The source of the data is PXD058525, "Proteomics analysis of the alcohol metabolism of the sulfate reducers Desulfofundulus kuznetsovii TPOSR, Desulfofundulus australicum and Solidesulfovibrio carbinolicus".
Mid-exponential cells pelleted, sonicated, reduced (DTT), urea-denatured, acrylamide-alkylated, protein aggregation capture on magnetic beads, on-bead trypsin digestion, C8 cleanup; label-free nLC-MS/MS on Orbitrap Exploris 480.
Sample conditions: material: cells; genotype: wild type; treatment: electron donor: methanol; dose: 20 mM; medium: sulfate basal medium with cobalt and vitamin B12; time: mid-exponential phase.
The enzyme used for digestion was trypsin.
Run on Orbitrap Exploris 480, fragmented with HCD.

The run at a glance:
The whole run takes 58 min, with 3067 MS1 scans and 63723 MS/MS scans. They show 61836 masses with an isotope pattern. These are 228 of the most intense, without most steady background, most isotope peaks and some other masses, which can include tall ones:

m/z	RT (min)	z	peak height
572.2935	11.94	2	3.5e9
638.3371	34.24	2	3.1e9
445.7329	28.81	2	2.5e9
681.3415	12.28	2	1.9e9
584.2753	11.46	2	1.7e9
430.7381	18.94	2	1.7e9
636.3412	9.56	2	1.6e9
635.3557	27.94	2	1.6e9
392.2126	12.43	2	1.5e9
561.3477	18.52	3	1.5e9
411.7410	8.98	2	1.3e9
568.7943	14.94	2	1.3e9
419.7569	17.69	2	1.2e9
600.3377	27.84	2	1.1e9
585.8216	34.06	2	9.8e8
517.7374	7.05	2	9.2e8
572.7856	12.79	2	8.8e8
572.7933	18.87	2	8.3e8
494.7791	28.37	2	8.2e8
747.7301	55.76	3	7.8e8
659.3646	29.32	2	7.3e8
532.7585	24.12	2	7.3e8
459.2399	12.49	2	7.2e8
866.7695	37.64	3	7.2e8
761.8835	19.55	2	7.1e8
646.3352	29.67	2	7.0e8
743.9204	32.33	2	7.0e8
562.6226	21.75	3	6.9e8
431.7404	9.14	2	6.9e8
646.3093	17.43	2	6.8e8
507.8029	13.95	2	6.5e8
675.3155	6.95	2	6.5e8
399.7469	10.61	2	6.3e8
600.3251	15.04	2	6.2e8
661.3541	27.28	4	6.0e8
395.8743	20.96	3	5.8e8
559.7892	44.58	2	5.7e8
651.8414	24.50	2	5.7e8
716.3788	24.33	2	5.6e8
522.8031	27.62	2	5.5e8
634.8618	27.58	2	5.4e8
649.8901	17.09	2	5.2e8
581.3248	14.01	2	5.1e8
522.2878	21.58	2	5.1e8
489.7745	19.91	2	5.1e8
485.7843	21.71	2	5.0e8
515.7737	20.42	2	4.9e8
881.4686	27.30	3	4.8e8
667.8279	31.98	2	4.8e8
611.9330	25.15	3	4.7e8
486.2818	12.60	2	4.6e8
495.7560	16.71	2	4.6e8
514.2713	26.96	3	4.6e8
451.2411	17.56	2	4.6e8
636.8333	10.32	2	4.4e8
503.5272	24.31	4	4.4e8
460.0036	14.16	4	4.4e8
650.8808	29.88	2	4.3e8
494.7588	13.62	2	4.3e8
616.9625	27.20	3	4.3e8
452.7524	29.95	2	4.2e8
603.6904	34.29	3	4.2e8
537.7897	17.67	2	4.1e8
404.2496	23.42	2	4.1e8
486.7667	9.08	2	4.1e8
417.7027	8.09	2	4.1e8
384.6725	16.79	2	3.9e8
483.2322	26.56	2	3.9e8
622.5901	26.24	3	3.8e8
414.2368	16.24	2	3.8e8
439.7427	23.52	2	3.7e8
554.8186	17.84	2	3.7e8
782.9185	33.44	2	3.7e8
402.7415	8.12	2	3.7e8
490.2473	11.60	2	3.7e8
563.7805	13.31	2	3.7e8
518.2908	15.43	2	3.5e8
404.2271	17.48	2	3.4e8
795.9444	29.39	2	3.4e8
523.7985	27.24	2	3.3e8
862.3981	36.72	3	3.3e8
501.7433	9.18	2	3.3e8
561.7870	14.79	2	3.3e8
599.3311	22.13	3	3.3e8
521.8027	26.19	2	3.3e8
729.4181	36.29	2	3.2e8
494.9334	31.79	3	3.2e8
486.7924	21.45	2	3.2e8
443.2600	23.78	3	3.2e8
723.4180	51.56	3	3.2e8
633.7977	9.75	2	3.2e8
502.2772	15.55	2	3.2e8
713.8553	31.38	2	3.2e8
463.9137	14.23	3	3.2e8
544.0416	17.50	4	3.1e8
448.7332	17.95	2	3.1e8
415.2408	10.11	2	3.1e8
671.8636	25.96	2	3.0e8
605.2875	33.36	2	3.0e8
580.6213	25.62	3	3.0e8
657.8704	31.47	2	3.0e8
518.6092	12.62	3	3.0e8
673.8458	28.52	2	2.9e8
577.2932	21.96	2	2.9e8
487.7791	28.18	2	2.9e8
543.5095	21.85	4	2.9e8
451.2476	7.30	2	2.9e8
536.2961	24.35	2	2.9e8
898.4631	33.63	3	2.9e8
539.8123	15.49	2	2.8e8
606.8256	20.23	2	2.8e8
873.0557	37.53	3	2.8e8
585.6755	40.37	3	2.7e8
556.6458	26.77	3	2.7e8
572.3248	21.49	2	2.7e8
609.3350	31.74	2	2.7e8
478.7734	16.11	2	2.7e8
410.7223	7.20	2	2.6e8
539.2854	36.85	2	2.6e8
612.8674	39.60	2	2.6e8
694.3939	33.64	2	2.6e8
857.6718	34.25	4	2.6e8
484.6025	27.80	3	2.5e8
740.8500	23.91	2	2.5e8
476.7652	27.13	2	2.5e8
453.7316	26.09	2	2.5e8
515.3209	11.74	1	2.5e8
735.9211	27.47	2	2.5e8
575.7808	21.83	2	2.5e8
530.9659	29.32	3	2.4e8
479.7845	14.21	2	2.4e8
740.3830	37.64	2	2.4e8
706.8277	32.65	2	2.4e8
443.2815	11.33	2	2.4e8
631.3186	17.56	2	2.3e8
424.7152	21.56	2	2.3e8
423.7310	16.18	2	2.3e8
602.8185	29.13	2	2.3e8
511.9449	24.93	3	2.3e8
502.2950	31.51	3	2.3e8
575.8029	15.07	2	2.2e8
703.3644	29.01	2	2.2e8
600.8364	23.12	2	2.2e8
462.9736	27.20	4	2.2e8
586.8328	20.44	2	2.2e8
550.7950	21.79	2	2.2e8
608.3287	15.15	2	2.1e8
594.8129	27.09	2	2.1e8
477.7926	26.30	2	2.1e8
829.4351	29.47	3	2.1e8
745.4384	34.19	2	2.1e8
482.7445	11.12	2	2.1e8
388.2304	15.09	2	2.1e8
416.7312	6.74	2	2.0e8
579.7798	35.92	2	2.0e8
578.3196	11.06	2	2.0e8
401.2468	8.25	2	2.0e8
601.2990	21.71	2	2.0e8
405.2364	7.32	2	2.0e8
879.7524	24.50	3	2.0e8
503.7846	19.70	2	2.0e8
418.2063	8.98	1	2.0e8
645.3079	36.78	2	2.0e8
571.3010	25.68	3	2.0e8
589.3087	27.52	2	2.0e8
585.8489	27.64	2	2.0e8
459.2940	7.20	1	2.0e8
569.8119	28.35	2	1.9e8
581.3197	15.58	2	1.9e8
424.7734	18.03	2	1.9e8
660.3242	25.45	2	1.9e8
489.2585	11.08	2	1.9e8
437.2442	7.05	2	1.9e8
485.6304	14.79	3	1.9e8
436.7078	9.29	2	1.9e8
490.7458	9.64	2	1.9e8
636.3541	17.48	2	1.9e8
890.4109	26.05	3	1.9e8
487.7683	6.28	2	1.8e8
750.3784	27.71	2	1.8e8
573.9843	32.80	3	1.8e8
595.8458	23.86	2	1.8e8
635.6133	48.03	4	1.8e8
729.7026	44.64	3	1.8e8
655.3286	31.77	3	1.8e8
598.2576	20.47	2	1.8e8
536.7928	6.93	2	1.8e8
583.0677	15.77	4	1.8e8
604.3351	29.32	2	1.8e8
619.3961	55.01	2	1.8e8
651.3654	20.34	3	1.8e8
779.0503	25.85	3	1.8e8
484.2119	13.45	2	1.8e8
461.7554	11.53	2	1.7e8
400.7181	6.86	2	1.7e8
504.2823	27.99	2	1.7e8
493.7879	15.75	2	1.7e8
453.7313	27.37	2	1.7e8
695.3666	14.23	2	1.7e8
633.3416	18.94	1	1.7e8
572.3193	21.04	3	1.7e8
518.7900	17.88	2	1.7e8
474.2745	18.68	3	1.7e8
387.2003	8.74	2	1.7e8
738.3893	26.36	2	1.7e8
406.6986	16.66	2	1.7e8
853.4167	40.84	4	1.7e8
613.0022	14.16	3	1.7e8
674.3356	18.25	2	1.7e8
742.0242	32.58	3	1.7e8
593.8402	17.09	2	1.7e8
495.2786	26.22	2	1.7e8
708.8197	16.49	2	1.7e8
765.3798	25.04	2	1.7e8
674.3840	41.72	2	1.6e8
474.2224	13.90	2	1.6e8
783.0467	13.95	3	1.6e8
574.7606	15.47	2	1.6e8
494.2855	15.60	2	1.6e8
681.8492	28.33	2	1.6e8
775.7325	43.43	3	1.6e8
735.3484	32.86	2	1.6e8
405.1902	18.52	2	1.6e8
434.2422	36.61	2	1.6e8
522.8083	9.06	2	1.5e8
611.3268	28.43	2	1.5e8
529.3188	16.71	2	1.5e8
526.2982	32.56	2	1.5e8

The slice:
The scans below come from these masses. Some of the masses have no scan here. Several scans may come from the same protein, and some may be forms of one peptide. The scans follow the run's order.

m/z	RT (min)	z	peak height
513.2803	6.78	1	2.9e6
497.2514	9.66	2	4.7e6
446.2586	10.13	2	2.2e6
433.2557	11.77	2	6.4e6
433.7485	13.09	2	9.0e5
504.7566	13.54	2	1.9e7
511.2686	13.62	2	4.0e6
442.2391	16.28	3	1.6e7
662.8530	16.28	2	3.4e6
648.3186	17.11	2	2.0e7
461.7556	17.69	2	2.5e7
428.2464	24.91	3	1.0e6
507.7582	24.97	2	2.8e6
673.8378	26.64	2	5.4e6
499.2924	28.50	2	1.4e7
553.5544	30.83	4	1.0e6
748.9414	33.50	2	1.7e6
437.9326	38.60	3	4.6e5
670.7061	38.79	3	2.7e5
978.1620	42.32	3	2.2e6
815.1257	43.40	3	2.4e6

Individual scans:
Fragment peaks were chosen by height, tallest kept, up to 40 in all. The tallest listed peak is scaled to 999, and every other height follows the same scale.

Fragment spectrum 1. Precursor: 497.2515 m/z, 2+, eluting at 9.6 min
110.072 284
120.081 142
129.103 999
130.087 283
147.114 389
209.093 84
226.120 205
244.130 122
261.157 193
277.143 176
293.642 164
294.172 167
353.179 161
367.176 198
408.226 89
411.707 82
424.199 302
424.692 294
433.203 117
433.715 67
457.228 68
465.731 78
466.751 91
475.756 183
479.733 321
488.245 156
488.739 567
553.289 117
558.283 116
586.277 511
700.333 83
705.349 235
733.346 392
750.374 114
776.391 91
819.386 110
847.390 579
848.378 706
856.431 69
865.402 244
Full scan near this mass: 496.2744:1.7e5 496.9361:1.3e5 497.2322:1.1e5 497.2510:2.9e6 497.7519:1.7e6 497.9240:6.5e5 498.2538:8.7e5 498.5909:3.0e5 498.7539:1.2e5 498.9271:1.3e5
Fragment ions: 110.072 is imm. H, 120.081 is imm. F, 129.103 is y1-H2O, 130.087 is y1-NH3, 147.114 is y1, 244.130 is y2-NH3, 261.157 is y2, 277.143 is b2-NH3, 293.642 is b4(2+), 294.172 is b2, 367.176 is b5(2+), 408.226 is y3, 424.199 is b6(2+), 488.245 is parent-H2O(2+), 488.739 is parent-NH3(2+), 558.283 is a4, 586.277 is b4, 700.333 is y5, 705.349 is a5, 733.346 is b5, 847.390 is b6, 856.431 is y6
Proposed sequence: HRYEFNK
P(correct): 99%
Source protein: CTP synthase (pyrG, A0A4P6HL46, Solidesulfovibrio carbinolicus)

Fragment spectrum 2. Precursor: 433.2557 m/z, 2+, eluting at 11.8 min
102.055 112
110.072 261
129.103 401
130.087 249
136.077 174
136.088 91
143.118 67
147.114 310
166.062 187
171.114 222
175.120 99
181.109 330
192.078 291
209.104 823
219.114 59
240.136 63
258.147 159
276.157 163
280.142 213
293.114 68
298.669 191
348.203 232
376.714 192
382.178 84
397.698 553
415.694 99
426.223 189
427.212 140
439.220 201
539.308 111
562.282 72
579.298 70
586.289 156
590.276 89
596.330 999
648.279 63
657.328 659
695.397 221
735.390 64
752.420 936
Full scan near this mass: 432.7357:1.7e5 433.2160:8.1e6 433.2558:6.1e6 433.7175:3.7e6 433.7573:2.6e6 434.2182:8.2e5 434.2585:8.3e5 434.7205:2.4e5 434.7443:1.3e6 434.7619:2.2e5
Fragment ions: 110.072 is imm. H, 143.118 is a2, 171.114 is b2, 175.120 is y1, 298.669 is y5(2+), 348.203 is y6(2+), 376.714 is y7(2+), 426.223 is y3, 539.308 is y4, 579.298 is y5-NH3, 596.330 is y5, 695.397 is y6, 735.390 is y7-NH3, 752.420 is y7
Proposed sequence: IGVGINHR
P(correct): 99%
Source protein: Flavin reductase family protein (C3Y92_15265, A0A4P6HMQ8, Solidesulfovibrio carbinolicus)
Probably mixed in: AHAFYEK/2 at m/z 433.22, with 147.114 is y1, 209.104 is b2, 276.157 is y2, 280.142 is b3, 427.212 is b4, 439.220 is y3, 586.289 is y4, 590.276 is b5, 657.328 is y5

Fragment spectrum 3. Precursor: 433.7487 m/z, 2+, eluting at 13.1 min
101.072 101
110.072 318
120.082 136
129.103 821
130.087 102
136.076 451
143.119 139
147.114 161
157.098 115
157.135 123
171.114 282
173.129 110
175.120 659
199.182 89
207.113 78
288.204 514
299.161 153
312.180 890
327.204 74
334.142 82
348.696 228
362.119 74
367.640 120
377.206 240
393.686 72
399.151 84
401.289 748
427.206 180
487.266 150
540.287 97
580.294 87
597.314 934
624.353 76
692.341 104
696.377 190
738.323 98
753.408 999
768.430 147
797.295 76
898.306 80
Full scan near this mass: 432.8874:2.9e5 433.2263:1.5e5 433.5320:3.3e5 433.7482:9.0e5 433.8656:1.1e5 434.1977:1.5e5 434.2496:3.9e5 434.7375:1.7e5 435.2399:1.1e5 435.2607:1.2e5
Against scan 2, the neutral mass is about 0.99 Da heavier. Shared peaks include scan 2's b2 and y1. Shifted by that mass, divided by the ion's charge: that scan's y3 to 427.206, y4 to 540.287, y5 to 597.314, y5(2+) to 299.161, y6 to 696.377.
Fragment ions: 110.072 is imm. H, 129.103 is int(GV-CO), 143.119 is a2, 157.098 is int(GV), 171.114 is b2, 175.120 is y1, 299.161 is y5(2+), 312.180 is y2, 327.204 is b4, 348.696 is y6(2+), 377.206 is y7(2+), 427.206 is y3, 540.287 is y4, 580.294 is y5-NH3, 597.314 is y5, 696.377 is y6, 753.408 is y7
Proposed sequence: IGVGIN[Deamidated]HR
P(correct): 99%
Source protein: Flavin reductase family protein (C3Y92_15265, A0A4P6HMQ8, Solidesulfovibrio carbinolicus)

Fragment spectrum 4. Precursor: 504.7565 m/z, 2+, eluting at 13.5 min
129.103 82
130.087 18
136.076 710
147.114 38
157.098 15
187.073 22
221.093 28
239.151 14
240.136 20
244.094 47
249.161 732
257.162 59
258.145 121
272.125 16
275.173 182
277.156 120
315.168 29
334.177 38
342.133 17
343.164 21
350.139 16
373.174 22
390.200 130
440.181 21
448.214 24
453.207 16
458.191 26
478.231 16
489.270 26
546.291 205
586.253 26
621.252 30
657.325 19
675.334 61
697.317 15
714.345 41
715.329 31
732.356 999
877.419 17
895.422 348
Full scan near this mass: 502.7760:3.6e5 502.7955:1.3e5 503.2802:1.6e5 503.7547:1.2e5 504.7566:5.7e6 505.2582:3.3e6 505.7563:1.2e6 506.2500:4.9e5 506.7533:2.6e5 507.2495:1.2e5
Fragment ions: 129.103 is y1-H2O, 130.087 is y1-NH3, 136.076 is imm. Y, 147.114 is y1, 157.098 is int(GV), 187.073 is int(GE), 221.093 is int(YG), 244.094 is int(DQ), 249.161 is a2, 257.162 is y2-H2O, 258.145 is y2-NH3, 272.125 is int(GVD), 275.173 is y2, 277.156 is b2, 334.177 is b3, 343.164 is int(VDQ), 350.139 is int(YGE), 373.174 is y3-NH3, 390.200 is y3, 448.214 is y8(2+), 489.270 is y4, 546.291 is y5, 657.325 is y6-H2O, 675.334 is y6, 714.345 is y7-H2O, 715.329 is y7-NH3, 732.356 is y7, 895.422 is y8
Proposed sequence: LYGEGVDQK
P(correct): 99%
Source protein: CTP synthase (pyrG, A0A4P6HL46, Solidesulfovibrio carbinolicus)

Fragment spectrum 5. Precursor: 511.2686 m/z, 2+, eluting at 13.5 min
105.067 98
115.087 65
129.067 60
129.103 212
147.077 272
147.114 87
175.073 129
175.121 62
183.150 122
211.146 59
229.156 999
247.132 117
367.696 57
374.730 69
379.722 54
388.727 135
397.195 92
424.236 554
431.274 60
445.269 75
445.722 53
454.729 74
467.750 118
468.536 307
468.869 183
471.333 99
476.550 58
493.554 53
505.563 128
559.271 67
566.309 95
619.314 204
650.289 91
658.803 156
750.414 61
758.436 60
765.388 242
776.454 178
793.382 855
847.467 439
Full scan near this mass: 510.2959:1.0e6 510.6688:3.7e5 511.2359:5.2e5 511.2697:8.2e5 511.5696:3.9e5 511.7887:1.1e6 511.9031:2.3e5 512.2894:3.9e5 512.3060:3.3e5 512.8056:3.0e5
Fragment ions: 147.077 is a2, 175.073 is b2, 211.146 is y2-H2O, 229.156 is y2, 397.195 is b7(2+), 424.236 is y7(2+), 445.722 is b8(2+), 467.750 is y8(2+), 559.271 is b5, 619.314 is int(PMRPH), 750.414 is y6, 765.388 is a7, 793.382 is b7, 847.467 is y7
Proposed sequence: SSPMRPHPL
P(correct): 99%
Source protein: CTP synthase (pyrG, A0A4P6HL46, Solidesulfovibrio carbinolicus)

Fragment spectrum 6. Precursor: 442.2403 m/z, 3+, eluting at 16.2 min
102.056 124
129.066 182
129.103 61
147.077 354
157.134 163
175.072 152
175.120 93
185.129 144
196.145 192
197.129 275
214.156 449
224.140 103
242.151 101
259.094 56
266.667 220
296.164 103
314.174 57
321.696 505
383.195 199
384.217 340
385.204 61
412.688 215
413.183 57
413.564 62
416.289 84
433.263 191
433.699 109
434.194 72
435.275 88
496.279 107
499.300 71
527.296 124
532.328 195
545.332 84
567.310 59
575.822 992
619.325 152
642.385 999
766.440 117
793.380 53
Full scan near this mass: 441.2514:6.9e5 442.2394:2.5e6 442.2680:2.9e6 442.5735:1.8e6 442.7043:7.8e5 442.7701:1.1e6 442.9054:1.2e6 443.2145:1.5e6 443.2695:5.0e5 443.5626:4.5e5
Compared with scan 5, this peptide measures about 303.18 Da heavier. The peaks in common include scan 5's b2 and b7. Shifted by that mass, divided by the ion's charge: that scan's y2 to 532.328 (y4 here), y7(2+) to 575.822 (y9(2+) here).
Fragment ions: 147.077 is a2, 175.072 is b2, 175.120 is y1, 266.667 is y4(2+), 384.217 is y9(3+), 385.204 is int(PMR), 435.275 is y3, 527.296 is y8(2+), 532.328 is y4, 567.310 is y9-NH3(2+), 575.822 is y9(2+), 766.440 is y6, 793.380 is b7
Proposed sequence: SSPMRPHPLFR
P(correct): 99%
Source protein: CTP synthase (pyrG, A0A4P6HL46, Solidesulfovibrio carbinolicus)

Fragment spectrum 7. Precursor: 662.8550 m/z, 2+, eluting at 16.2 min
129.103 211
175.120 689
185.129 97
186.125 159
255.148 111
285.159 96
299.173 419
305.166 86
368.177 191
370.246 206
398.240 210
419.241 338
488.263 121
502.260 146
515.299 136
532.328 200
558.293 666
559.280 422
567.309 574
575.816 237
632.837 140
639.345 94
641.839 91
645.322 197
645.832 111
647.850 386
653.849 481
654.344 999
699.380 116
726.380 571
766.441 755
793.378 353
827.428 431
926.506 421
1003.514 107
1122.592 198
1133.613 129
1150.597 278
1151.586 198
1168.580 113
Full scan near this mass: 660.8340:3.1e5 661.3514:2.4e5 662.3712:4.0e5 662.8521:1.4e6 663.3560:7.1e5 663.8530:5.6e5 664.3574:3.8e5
The same neutral mass as scan 6, in a different charge state and at about the same time. Recurring here: scan 6's b7, y1, y4, y6 and y9(2+).
Fragment ions: 175.120 is y1, 305.166 is y2-NH3, 502.260 is b9(2+), 515.299 is y4-NH3, 532.328 is y4, 567.309 is y9-NH3(2+), 575.816 is y9(2+), 653.849 is parent-H2O(2+), 654.344 is parent-NH3(2+), 766.441 is y6, 793.378 is b7, 1003.514 is b9, 1122.592 is a10, 1133.613 is y9-NH3, 1150.597 is b10
Proposed sequence: SSPMRPHPLFR
P(correct): 98%
Source protein: CTP synthase (pyrG, A0A4P6HL46, Solidesulfovibrio carbinolicus)

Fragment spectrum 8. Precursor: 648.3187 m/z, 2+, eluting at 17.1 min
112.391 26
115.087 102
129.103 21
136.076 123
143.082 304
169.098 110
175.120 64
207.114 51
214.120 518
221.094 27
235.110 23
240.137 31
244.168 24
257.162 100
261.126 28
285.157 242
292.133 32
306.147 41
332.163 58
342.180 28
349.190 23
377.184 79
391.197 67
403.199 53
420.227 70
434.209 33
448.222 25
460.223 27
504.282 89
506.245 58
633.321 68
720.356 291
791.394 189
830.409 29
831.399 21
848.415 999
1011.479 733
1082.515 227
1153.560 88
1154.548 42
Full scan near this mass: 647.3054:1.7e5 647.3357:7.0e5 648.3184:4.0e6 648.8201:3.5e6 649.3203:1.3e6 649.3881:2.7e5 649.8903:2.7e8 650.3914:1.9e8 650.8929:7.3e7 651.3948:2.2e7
Fragment ions: 115.087 is a2, 136.076 is imm. Y, 143.082 is b2, 175.120 is y1, 207.114 is int(AY-CO), 214.120 is b3, 221.094 is int(YG), 235.110 is int(AY), 257.162 is a4, 285.157 is b4, 292.133 is int(AYG), 306.147 is int(AAY), 377.184 is int(AAAY), 391.197 is y3, 420.227 is a5, 448.222 is b5, 504.282 is y4, 506.245 is y9(2+), 633.321 is y5, 720.356 is y6, 791.394 is y7, 830.409 is y8-H2O, 848.415 is y8, 1011.479 is y9, 1082.515 is y10, 1153.560 is y11
Proposed sequence: AAAAYGASEISER
P(correct): 99%
Source protein: CTP synthase (pyrG, A0A4P6HL46, Solidesulfovibrio carbinolicus)

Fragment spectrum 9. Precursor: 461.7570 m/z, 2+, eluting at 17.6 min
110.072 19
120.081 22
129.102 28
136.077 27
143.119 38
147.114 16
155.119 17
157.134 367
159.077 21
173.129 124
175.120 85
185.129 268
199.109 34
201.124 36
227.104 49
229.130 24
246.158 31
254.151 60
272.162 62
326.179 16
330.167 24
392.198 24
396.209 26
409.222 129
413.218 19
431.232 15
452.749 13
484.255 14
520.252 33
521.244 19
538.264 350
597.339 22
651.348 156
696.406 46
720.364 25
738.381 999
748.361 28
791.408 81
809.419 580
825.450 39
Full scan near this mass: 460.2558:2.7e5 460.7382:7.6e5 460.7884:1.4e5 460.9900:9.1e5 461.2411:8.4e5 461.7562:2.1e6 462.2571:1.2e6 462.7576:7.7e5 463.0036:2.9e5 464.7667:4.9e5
Fragment ions: 136.077 is imm. Y, 157.134 is a2, 159.077 is int(AS), 173.129 is int(SI-CO), 175.120 is y1, 185.129 is b2, 201.124 is int(SI), 229.130 is y2-NH3, 246.158 is y2, 254.151 is b3-H2O, 272.162 is b3, 326.179 is y5(2+), 330.167 is int(SIE), 392.198 is y3-NH3, 396.209 is y7-H2O(2+), 409.222 is y3, 452.749 is parent-H2O(2+), 520.252 is y4-H2O, 538.264 is y4, 651.348 is y5, 720.364 is y6-H2O, 738.381 is y6, 791.408 is y7-H2O, 809.419 is y7
Proposed sequence: IASIEYAR
P(correct): 99%
Source protein: CTP synthase (pyrG, A0A4P6HL46, Solidesulfovibrio carbinolicus)

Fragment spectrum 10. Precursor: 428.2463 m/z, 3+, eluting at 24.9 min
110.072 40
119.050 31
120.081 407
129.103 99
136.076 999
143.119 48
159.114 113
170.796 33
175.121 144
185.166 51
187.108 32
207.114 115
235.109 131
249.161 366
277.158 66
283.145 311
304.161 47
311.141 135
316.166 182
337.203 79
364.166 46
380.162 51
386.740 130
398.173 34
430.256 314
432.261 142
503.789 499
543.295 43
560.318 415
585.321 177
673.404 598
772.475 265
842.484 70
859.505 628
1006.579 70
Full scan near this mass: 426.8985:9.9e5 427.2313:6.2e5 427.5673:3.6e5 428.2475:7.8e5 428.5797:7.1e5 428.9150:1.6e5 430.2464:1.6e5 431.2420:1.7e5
Fragment ions: 120.081 is imm. F, 136.076 is imm. Y, 159.114 is int(SV-CO), 175.121 is y1, 187.108 is int(SV), 207.114 is int(FS-CO), 235.109 is int(FS), 249.161 is a2, 277.158 is b2, 283.145 is int(YF-CO), 304.161 is y2, 311.141 is int(YF), 337.203 is y5(2+), 380.162 is int(YFS-H2O), 386.740 is y6(2+), 398.173 is int(YFS), 430.256 is y7(2+), 432.261 is y3, 503.789 is y8(2+), 543.295 is y4-NH3, 560.318 is y4, 585.321 is y9(2+), 673.404 is y5, 772.475 is y6, 842.484 is y7-NH3, 859.505 is y7, 1006.579 is y8
Proposed sequence: IYFSVIQKER
P(correct): 99%
Source protein: CTP synthase (pyrG, A0A4P6HL46, Solidesulfovibrio carbinolicus)

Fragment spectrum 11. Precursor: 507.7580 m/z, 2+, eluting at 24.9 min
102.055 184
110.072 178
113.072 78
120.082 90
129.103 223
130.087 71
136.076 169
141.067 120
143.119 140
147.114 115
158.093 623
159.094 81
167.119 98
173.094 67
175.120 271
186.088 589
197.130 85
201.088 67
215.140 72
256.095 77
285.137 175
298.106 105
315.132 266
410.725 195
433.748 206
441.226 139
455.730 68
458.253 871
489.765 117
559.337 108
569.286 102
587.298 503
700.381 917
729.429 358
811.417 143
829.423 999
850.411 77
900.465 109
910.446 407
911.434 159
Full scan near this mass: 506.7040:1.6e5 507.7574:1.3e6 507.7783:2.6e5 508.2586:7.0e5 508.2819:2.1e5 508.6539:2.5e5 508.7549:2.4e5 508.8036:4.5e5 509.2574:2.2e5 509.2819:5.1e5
Fragment ions: 102.055 is imm. E, 158.093 is a2, 159.094 is imm. W, 173.094 is int(AE-CO), 175.120 is y1, 186.088 is b2, 201.088 is int(AE), 298.106 is b3-NH3, 315.132 is b3, 441.226 is y3-NH3, 458.253 is y3, 569.286 is y4-H2O, 587.298 is y4, 700.381 is y5, 811.417 is y6-H2O, 829.423 is y6, 900.465 is y7
Proposed sequence: NAELEPWR
P(correct): 99%
Source protein: CTP synthase (pyrG, A0A4P6HL46, Solidesulfovibrio carbinolicus)

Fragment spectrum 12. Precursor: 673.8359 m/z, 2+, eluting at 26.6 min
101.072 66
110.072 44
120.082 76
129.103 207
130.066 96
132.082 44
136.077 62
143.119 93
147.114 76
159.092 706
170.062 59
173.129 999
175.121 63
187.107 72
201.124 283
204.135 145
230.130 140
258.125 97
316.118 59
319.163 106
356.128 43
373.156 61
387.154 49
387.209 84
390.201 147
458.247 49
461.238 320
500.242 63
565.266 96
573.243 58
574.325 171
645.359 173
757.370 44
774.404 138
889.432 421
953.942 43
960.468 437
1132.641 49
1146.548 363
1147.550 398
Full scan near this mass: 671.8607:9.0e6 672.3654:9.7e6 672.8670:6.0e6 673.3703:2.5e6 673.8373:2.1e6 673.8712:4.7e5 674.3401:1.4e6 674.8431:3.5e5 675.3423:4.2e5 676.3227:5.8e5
Fragment ions: 129.103 is y1-H2O, 147.114 is y1, 159.092 is imm. W, 173.129 is a2, 187.107 is y2-NH3, 201.124 is b2, 204.135 is y2, 230.130 is int(WA-CO), 258.125 is int(WA), 316.118 is int(ADE), 319.163 is y3, 387.154 is int(ADEA), 387.209 is b3, 390.201 is y4, 458.247 is b4, 461.238 is y5, 565.266 is y11-NH3(2+), 574.325 is y6, 645.359 is y7, 757.370 is y8-NH3, 774.404 is y8, 889.432 is y9, 960.468 is y10, 1146.548 is y11, 1147.550 is y11 13C
Proposed sequence: TVWADEAIAADGK
P(correct): 99%
Source protein: Flavin reductase family protein (C3Y92_15265, A0A4P6HMQ8, Solidesulfovibrio carbinolicus)

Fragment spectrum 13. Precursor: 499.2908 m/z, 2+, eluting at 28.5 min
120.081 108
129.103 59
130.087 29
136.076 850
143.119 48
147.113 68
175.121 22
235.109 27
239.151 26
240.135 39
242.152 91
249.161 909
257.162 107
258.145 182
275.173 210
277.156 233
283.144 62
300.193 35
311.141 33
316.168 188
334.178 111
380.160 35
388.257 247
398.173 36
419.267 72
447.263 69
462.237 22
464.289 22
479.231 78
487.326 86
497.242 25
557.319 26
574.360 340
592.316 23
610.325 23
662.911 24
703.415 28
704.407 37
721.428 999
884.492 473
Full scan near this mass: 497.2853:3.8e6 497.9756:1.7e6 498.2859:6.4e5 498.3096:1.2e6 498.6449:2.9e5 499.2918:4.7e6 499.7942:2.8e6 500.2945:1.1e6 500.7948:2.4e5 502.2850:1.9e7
Compared with scan 10, the neutral mass is about 285.15 Da lighter. Recurring here: that scan's b2. Shifted by that mass: scan 10's y3 to 147.113 (y1 here), y4 to 275.173 (y2 here), y5 to 388.257 (y3 here), y6 to 487.326 (y4 here), y7 to 574.360 (y5 here).
Fragment ions: 120.081 is imm. F, 129.103 is y1-H2O, 130.087 is y1-NH3, 136.076 is imm. Y, 147.113 is y1, 235.109 is int(FS), 242.152 is int(IQ), 249.161 is a2, 257.162 is y2-H2O, 258.145 is y2-NH3, 275.173 is y2, 277.156 is b2, 283.144 is int(YF-CO), 300.193 is int(SVI), 311.141 is int(YF), 316.168 is int(FSV-H2O), 334.178 is int(FSV), 380.160 is int(YFS-H2O), 388.257 is y3, 398.173 is int(YFS), 447.263 is int(FSVI), 487.326 is y4, 497.242 is int(YFSV), 574.360 is y5, 592.316 is b5-H2O, 610.325 is b5, 703.415 is y6-H2O, 704.407 is y6-NH3, 721.428 is y6, 884.492 is y7
Proposed sequence: IYFSVIQK
P(correct): 99%
Source protein: CTP synthase (pyrG, A0A4P6HL46, Solidesulfovibrio carbinolicus)

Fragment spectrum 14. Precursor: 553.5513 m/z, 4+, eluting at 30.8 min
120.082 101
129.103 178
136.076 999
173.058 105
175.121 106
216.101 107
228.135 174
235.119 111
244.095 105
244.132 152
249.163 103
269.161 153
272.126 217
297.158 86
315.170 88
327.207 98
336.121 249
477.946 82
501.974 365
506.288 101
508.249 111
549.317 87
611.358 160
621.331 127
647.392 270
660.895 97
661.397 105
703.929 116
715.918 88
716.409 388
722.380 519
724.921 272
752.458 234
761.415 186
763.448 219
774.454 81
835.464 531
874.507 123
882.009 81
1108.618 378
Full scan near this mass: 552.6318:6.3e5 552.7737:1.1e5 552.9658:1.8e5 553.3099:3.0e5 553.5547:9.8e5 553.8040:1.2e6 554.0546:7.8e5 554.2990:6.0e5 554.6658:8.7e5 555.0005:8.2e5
Fragment ions: 136.076 is imm. Y, 173.058 is b2, 175.121 is y1, 216.101 is int(GGT), 228.135 is int(VQ), 235.119 is int(PH), 315.170 is int(GGTV), 327.207 is int(VQV), 336.121 is b3, 506.288 is y8(2+), 611.358 is y10(2+), 660.895 is y11(2+), 661.397 is y11(2+) 13C, 715.918 is y12-H2O(2+), 716.409 is y12-NH3(2+), 724.921 is y12(2+), 761.415 is y6, 774.454 is y13(2+), 874.507 is y7, 882.009 is y16(2+), 1108.618 is y9
Proposed sequence: GDYLGGTVQVIPHITDEIKR
P(correct): 99%
Source protein: CTP synthase (pyrG, A0A4P6HL46, Solidesulfovibrio carbinolicus)

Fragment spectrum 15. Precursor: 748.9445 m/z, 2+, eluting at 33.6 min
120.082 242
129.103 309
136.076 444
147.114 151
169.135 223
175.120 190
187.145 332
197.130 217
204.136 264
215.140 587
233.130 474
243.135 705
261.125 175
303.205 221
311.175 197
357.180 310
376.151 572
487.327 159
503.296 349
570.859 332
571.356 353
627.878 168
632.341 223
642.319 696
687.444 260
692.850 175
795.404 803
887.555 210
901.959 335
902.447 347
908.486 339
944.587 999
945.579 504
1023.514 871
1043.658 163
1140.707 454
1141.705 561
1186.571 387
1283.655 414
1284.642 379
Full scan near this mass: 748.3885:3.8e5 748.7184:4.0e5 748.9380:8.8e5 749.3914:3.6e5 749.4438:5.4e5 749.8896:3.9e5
Fragment ions: 129.103 is y1-H2O, 147.114 is y1, 204.136 is y2, 215.140 is a2, 243.135 is b2, 303.205 is y3, 311.175 is int(NPV), 357.180 is b3, 487.327 is y5, 570.859 is y12(2+), 571.356 is y12(2+) 13C, 627.878 is y13(2+), 687.444 is y7, 887.555 is y9, 944.587 is y10, 1043.658 is y11, 1140.707 is y12, 1141.705 is y12 13C
Proposed sequence: LENPVGTVSIAIVGK
P(correct): 99%
Source protein: CTP synthase (pyrG, A0A4P6HL46, Solidesulfovibrio carbinolicus)

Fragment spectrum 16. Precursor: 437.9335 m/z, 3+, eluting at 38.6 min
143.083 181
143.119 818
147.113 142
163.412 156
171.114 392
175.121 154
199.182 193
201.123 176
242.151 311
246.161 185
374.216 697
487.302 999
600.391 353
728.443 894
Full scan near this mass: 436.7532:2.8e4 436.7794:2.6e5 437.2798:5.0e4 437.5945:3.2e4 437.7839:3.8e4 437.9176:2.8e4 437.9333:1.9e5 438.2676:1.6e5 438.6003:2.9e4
Fragment ions: 143.083 is int(AA), 143.119 is a2, 171.114 is b2, 175.121 is y1, 201.123 is int(SI), 242.151 is b3, 246.161 is y2, 374.216 is y3, 487.302 is y4, 600.391 is y5, 728.443 is y7
Proposed sequence: GLAAASIGALLQAR
P(correct): 99%
Source protein: CTP synthase (pyrG, A0A4P6HL46, Solidesulfovibrio carbinolicus)

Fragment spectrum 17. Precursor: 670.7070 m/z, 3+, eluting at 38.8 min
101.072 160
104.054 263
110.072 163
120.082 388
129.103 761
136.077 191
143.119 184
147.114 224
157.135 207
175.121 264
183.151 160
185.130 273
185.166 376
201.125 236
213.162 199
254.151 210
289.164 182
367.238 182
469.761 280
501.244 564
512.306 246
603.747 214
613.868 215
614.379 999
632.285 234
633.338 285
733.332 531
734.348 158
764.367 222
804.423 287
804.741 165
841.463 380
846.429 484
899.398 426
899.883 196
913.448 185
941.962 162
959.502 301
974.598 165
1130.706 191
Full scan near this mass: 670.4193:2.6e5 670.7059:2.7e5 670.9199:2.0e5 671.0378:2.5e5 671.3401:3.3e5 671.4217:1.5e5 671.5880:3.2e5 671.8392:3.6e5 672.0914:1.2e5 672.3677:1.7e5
Fragment ions: 104.054 is imm. M, 157.135 is a2, 175.121 is y1, 185.130 is b2, 289.164 is y2, 469.761 is b8(2+), 501.244 is y4, 632.285 is y5, 633.338 is y11-H2O(2+), 733.332 is y6, 841.463 is b7, 846.429 is y7, 959.502 is y8
Proposed sequence: IAVEKWNPLLLTMPDNR
P(correct): 99%
Source protein: Flavin reductase family protein (C3Y92_15265, A0A4P6HMQ8, Solidesulfovibrio carbinolicus)

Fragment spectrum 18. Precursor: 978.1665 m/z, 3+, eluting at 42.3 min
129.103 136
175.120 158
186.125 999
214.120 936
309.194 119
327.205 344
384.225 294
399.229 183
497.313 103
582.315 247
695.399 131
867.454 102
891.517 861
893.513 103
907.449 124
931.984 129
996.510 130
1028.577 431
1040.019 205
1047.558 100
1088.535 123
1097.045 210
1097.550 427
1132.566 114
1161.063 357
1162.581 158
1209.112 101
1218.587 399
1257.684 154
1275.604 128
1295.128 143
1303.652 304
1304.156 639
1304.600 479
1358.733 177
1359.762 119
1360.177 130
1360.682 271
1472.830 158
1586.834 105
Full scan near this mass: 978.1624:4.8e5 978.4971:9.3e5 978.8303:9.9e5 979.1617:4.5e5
Fragment ions: 175.120 is y1, 186.125 is a2, 214.120 is b2, 309.194 is b3-H2O, 327.205 is b3, 384.225 is b4, 399.229 is int(LGLD), 497.313 is b5, 582.315 is y4, 695.399 is y5, 867.454 is y14(2+), 891.517 is y7, 931.984 is y15(2+), 996.510 is y16(2+), 1028.577 is y8, 1040.019 is y17(2+), 1088.535 is y18-NH3(2+), 1097.045 is y18(2+), 1097.550 is y18(2+) 13C, 1132.566 is y19(2+), 1161.063 is y20(2+), 1218.587 is y21(2+), 1257.684 is y10, 1295.128 is y23-NH3(2+), 1303.652 is y23(2+), 1304.156 is y23(2+) 13C, 1358.733 is y11, 1360.177 is y24(2+), 1360.682 is y24(2+) 13C, 1586.834 is y13
Proposed sequence: NVLGLDGANSEEFDLTTQHPVIYLMR
P(correct): 99%
Source protein: CTP synthase (pyrG, A0A4P6HL46, Solidesulfovibrio carbinolicus)

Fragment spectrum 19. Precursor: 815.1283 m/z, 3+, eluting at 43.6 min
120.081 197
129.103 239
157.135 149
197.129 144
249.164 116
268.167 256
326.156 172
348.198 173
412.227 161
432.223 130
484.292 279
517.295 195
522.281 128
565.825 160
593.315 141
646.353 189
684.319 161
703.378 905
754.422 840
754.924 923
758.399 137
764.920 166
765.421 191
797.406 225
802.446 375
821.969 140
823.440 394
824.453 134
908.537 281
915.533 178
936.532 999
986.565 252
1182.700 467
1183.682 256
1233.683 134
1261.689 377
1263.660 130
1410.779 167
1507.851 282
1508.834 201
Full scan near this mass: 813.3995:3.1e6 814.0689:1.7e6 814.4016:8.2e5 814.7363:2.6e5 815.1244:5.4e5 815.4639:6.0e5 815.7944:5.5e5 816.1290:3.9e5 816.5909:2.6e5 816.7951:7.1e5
Fragment ions: 120.081 is b2-NH3(2+), 197.129 is int(PV), 268.167 is int(PVA), 326.156 is int(PPM), 348.198 is b6(2+), 412.227 is b7(2+), 432.223 is y4, 484.292 is b4, 517.295 is b9(2+), 522.281 is int(PPMPV), 565.825 is b10(2+), 593.315 is int(PPMPVA), 646.353 is y6, 703.378 is y7, 754.422 is y15(2+), 754.924 is y15(2+) 13C, 764.920 is b14(2+), 765.421 is b14(2+) 13C, 802.446 is y8, 823.440 is b7, 908.537 is a8, 915.533 is y9, 936.532 is b8, 986.565 is y10, 1182.700 is y12, 1233.683 is a11, 1261.689 is b11, 1410.779 is y14, 1507.851 is y15
Proposed sequence: VRLDPNQLPPMPVALVGTLAEGR
P(correct): 99%
Source protein: Flavin reductase family protein (C3Y92_15265, A0A4P6HMQ8, Solidesulfovibrio carbinolicus)

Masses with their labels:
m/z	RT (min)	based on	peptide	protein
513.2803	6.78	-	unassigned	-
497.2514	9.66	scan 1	HRYEFNK	pyrG
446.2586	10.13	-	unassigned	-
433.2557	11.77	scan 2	IGVGINHR	Flavin reductase family protein (A0A4P6HMQ8)
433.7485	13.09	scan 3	IGVGIN[Deamidated]HR	Flavin reductase family protein (A0A4P6HMQ8)
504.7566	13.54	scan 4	LYGEGVDQK	pyrG
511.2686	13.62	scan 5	SSPMRPHPL	pyrG
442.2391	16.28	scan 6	SSPMRPHPLFR	pyrG
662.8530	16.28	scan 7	SSPMRPHPLFR	pyrG
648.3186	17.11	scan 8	AAAAYGASEISER	pyrG
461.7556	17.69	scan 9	IASIEYAR	pyrG
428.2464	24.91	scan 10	IYFSVIQKER	pyrG
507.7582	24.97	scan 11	NAELEPWR	pyrG
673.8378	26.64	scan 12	TVWADEAIAADGK	Flavin reductase family protein (A0A4P6HMQ8)
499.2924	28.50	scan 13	IYFSVIQK	pyrG
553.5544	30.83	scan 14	GDYLGGTVQVIPHITDEIKR	pyrG
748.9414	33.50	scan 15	LENPVGTVSIAIVGK	pyrG
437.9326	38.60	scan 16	GLAAASIGALLQAR	pyrG
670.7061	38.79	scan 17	IAVEKWNPLLLTMPDNR	Flavin reductase family protein (A0A4P6HMQ8)
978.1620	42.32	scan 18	NVLGLDGANSEEFDLTTQHPVIYLMR	pyrG
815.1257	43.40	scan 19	VRLDPNQLPPMPVALVGTLAEGR	Flavin reductase family protein (A0A4P6HMQ8)

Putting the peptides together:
- Scans 1, 4, 5, 6, 7, 8, 9, 10, 11, 13, 14, 15, 16 and 18: 13 peptides of CTP synthase (pyrG, A0A4P6HL46, Solidesulfovibrio carbinolicus). These scans cover residues 19-32, 95-104, 106-125, 251-259, 270-277, 283-297, 363-370, 393-418, 456-468, 471-477 and 522-532 of its 543 residues.
- Scans 2, 3, 12, 17 and 19: 4 peptides of Flavin reductase family protein (C3Y92_15265, A0A4P6HMQ8, Solidesulfovibrio carbinolicus). These scans cover residues 4-26, 45-52 and 137-166 of its 190 residues.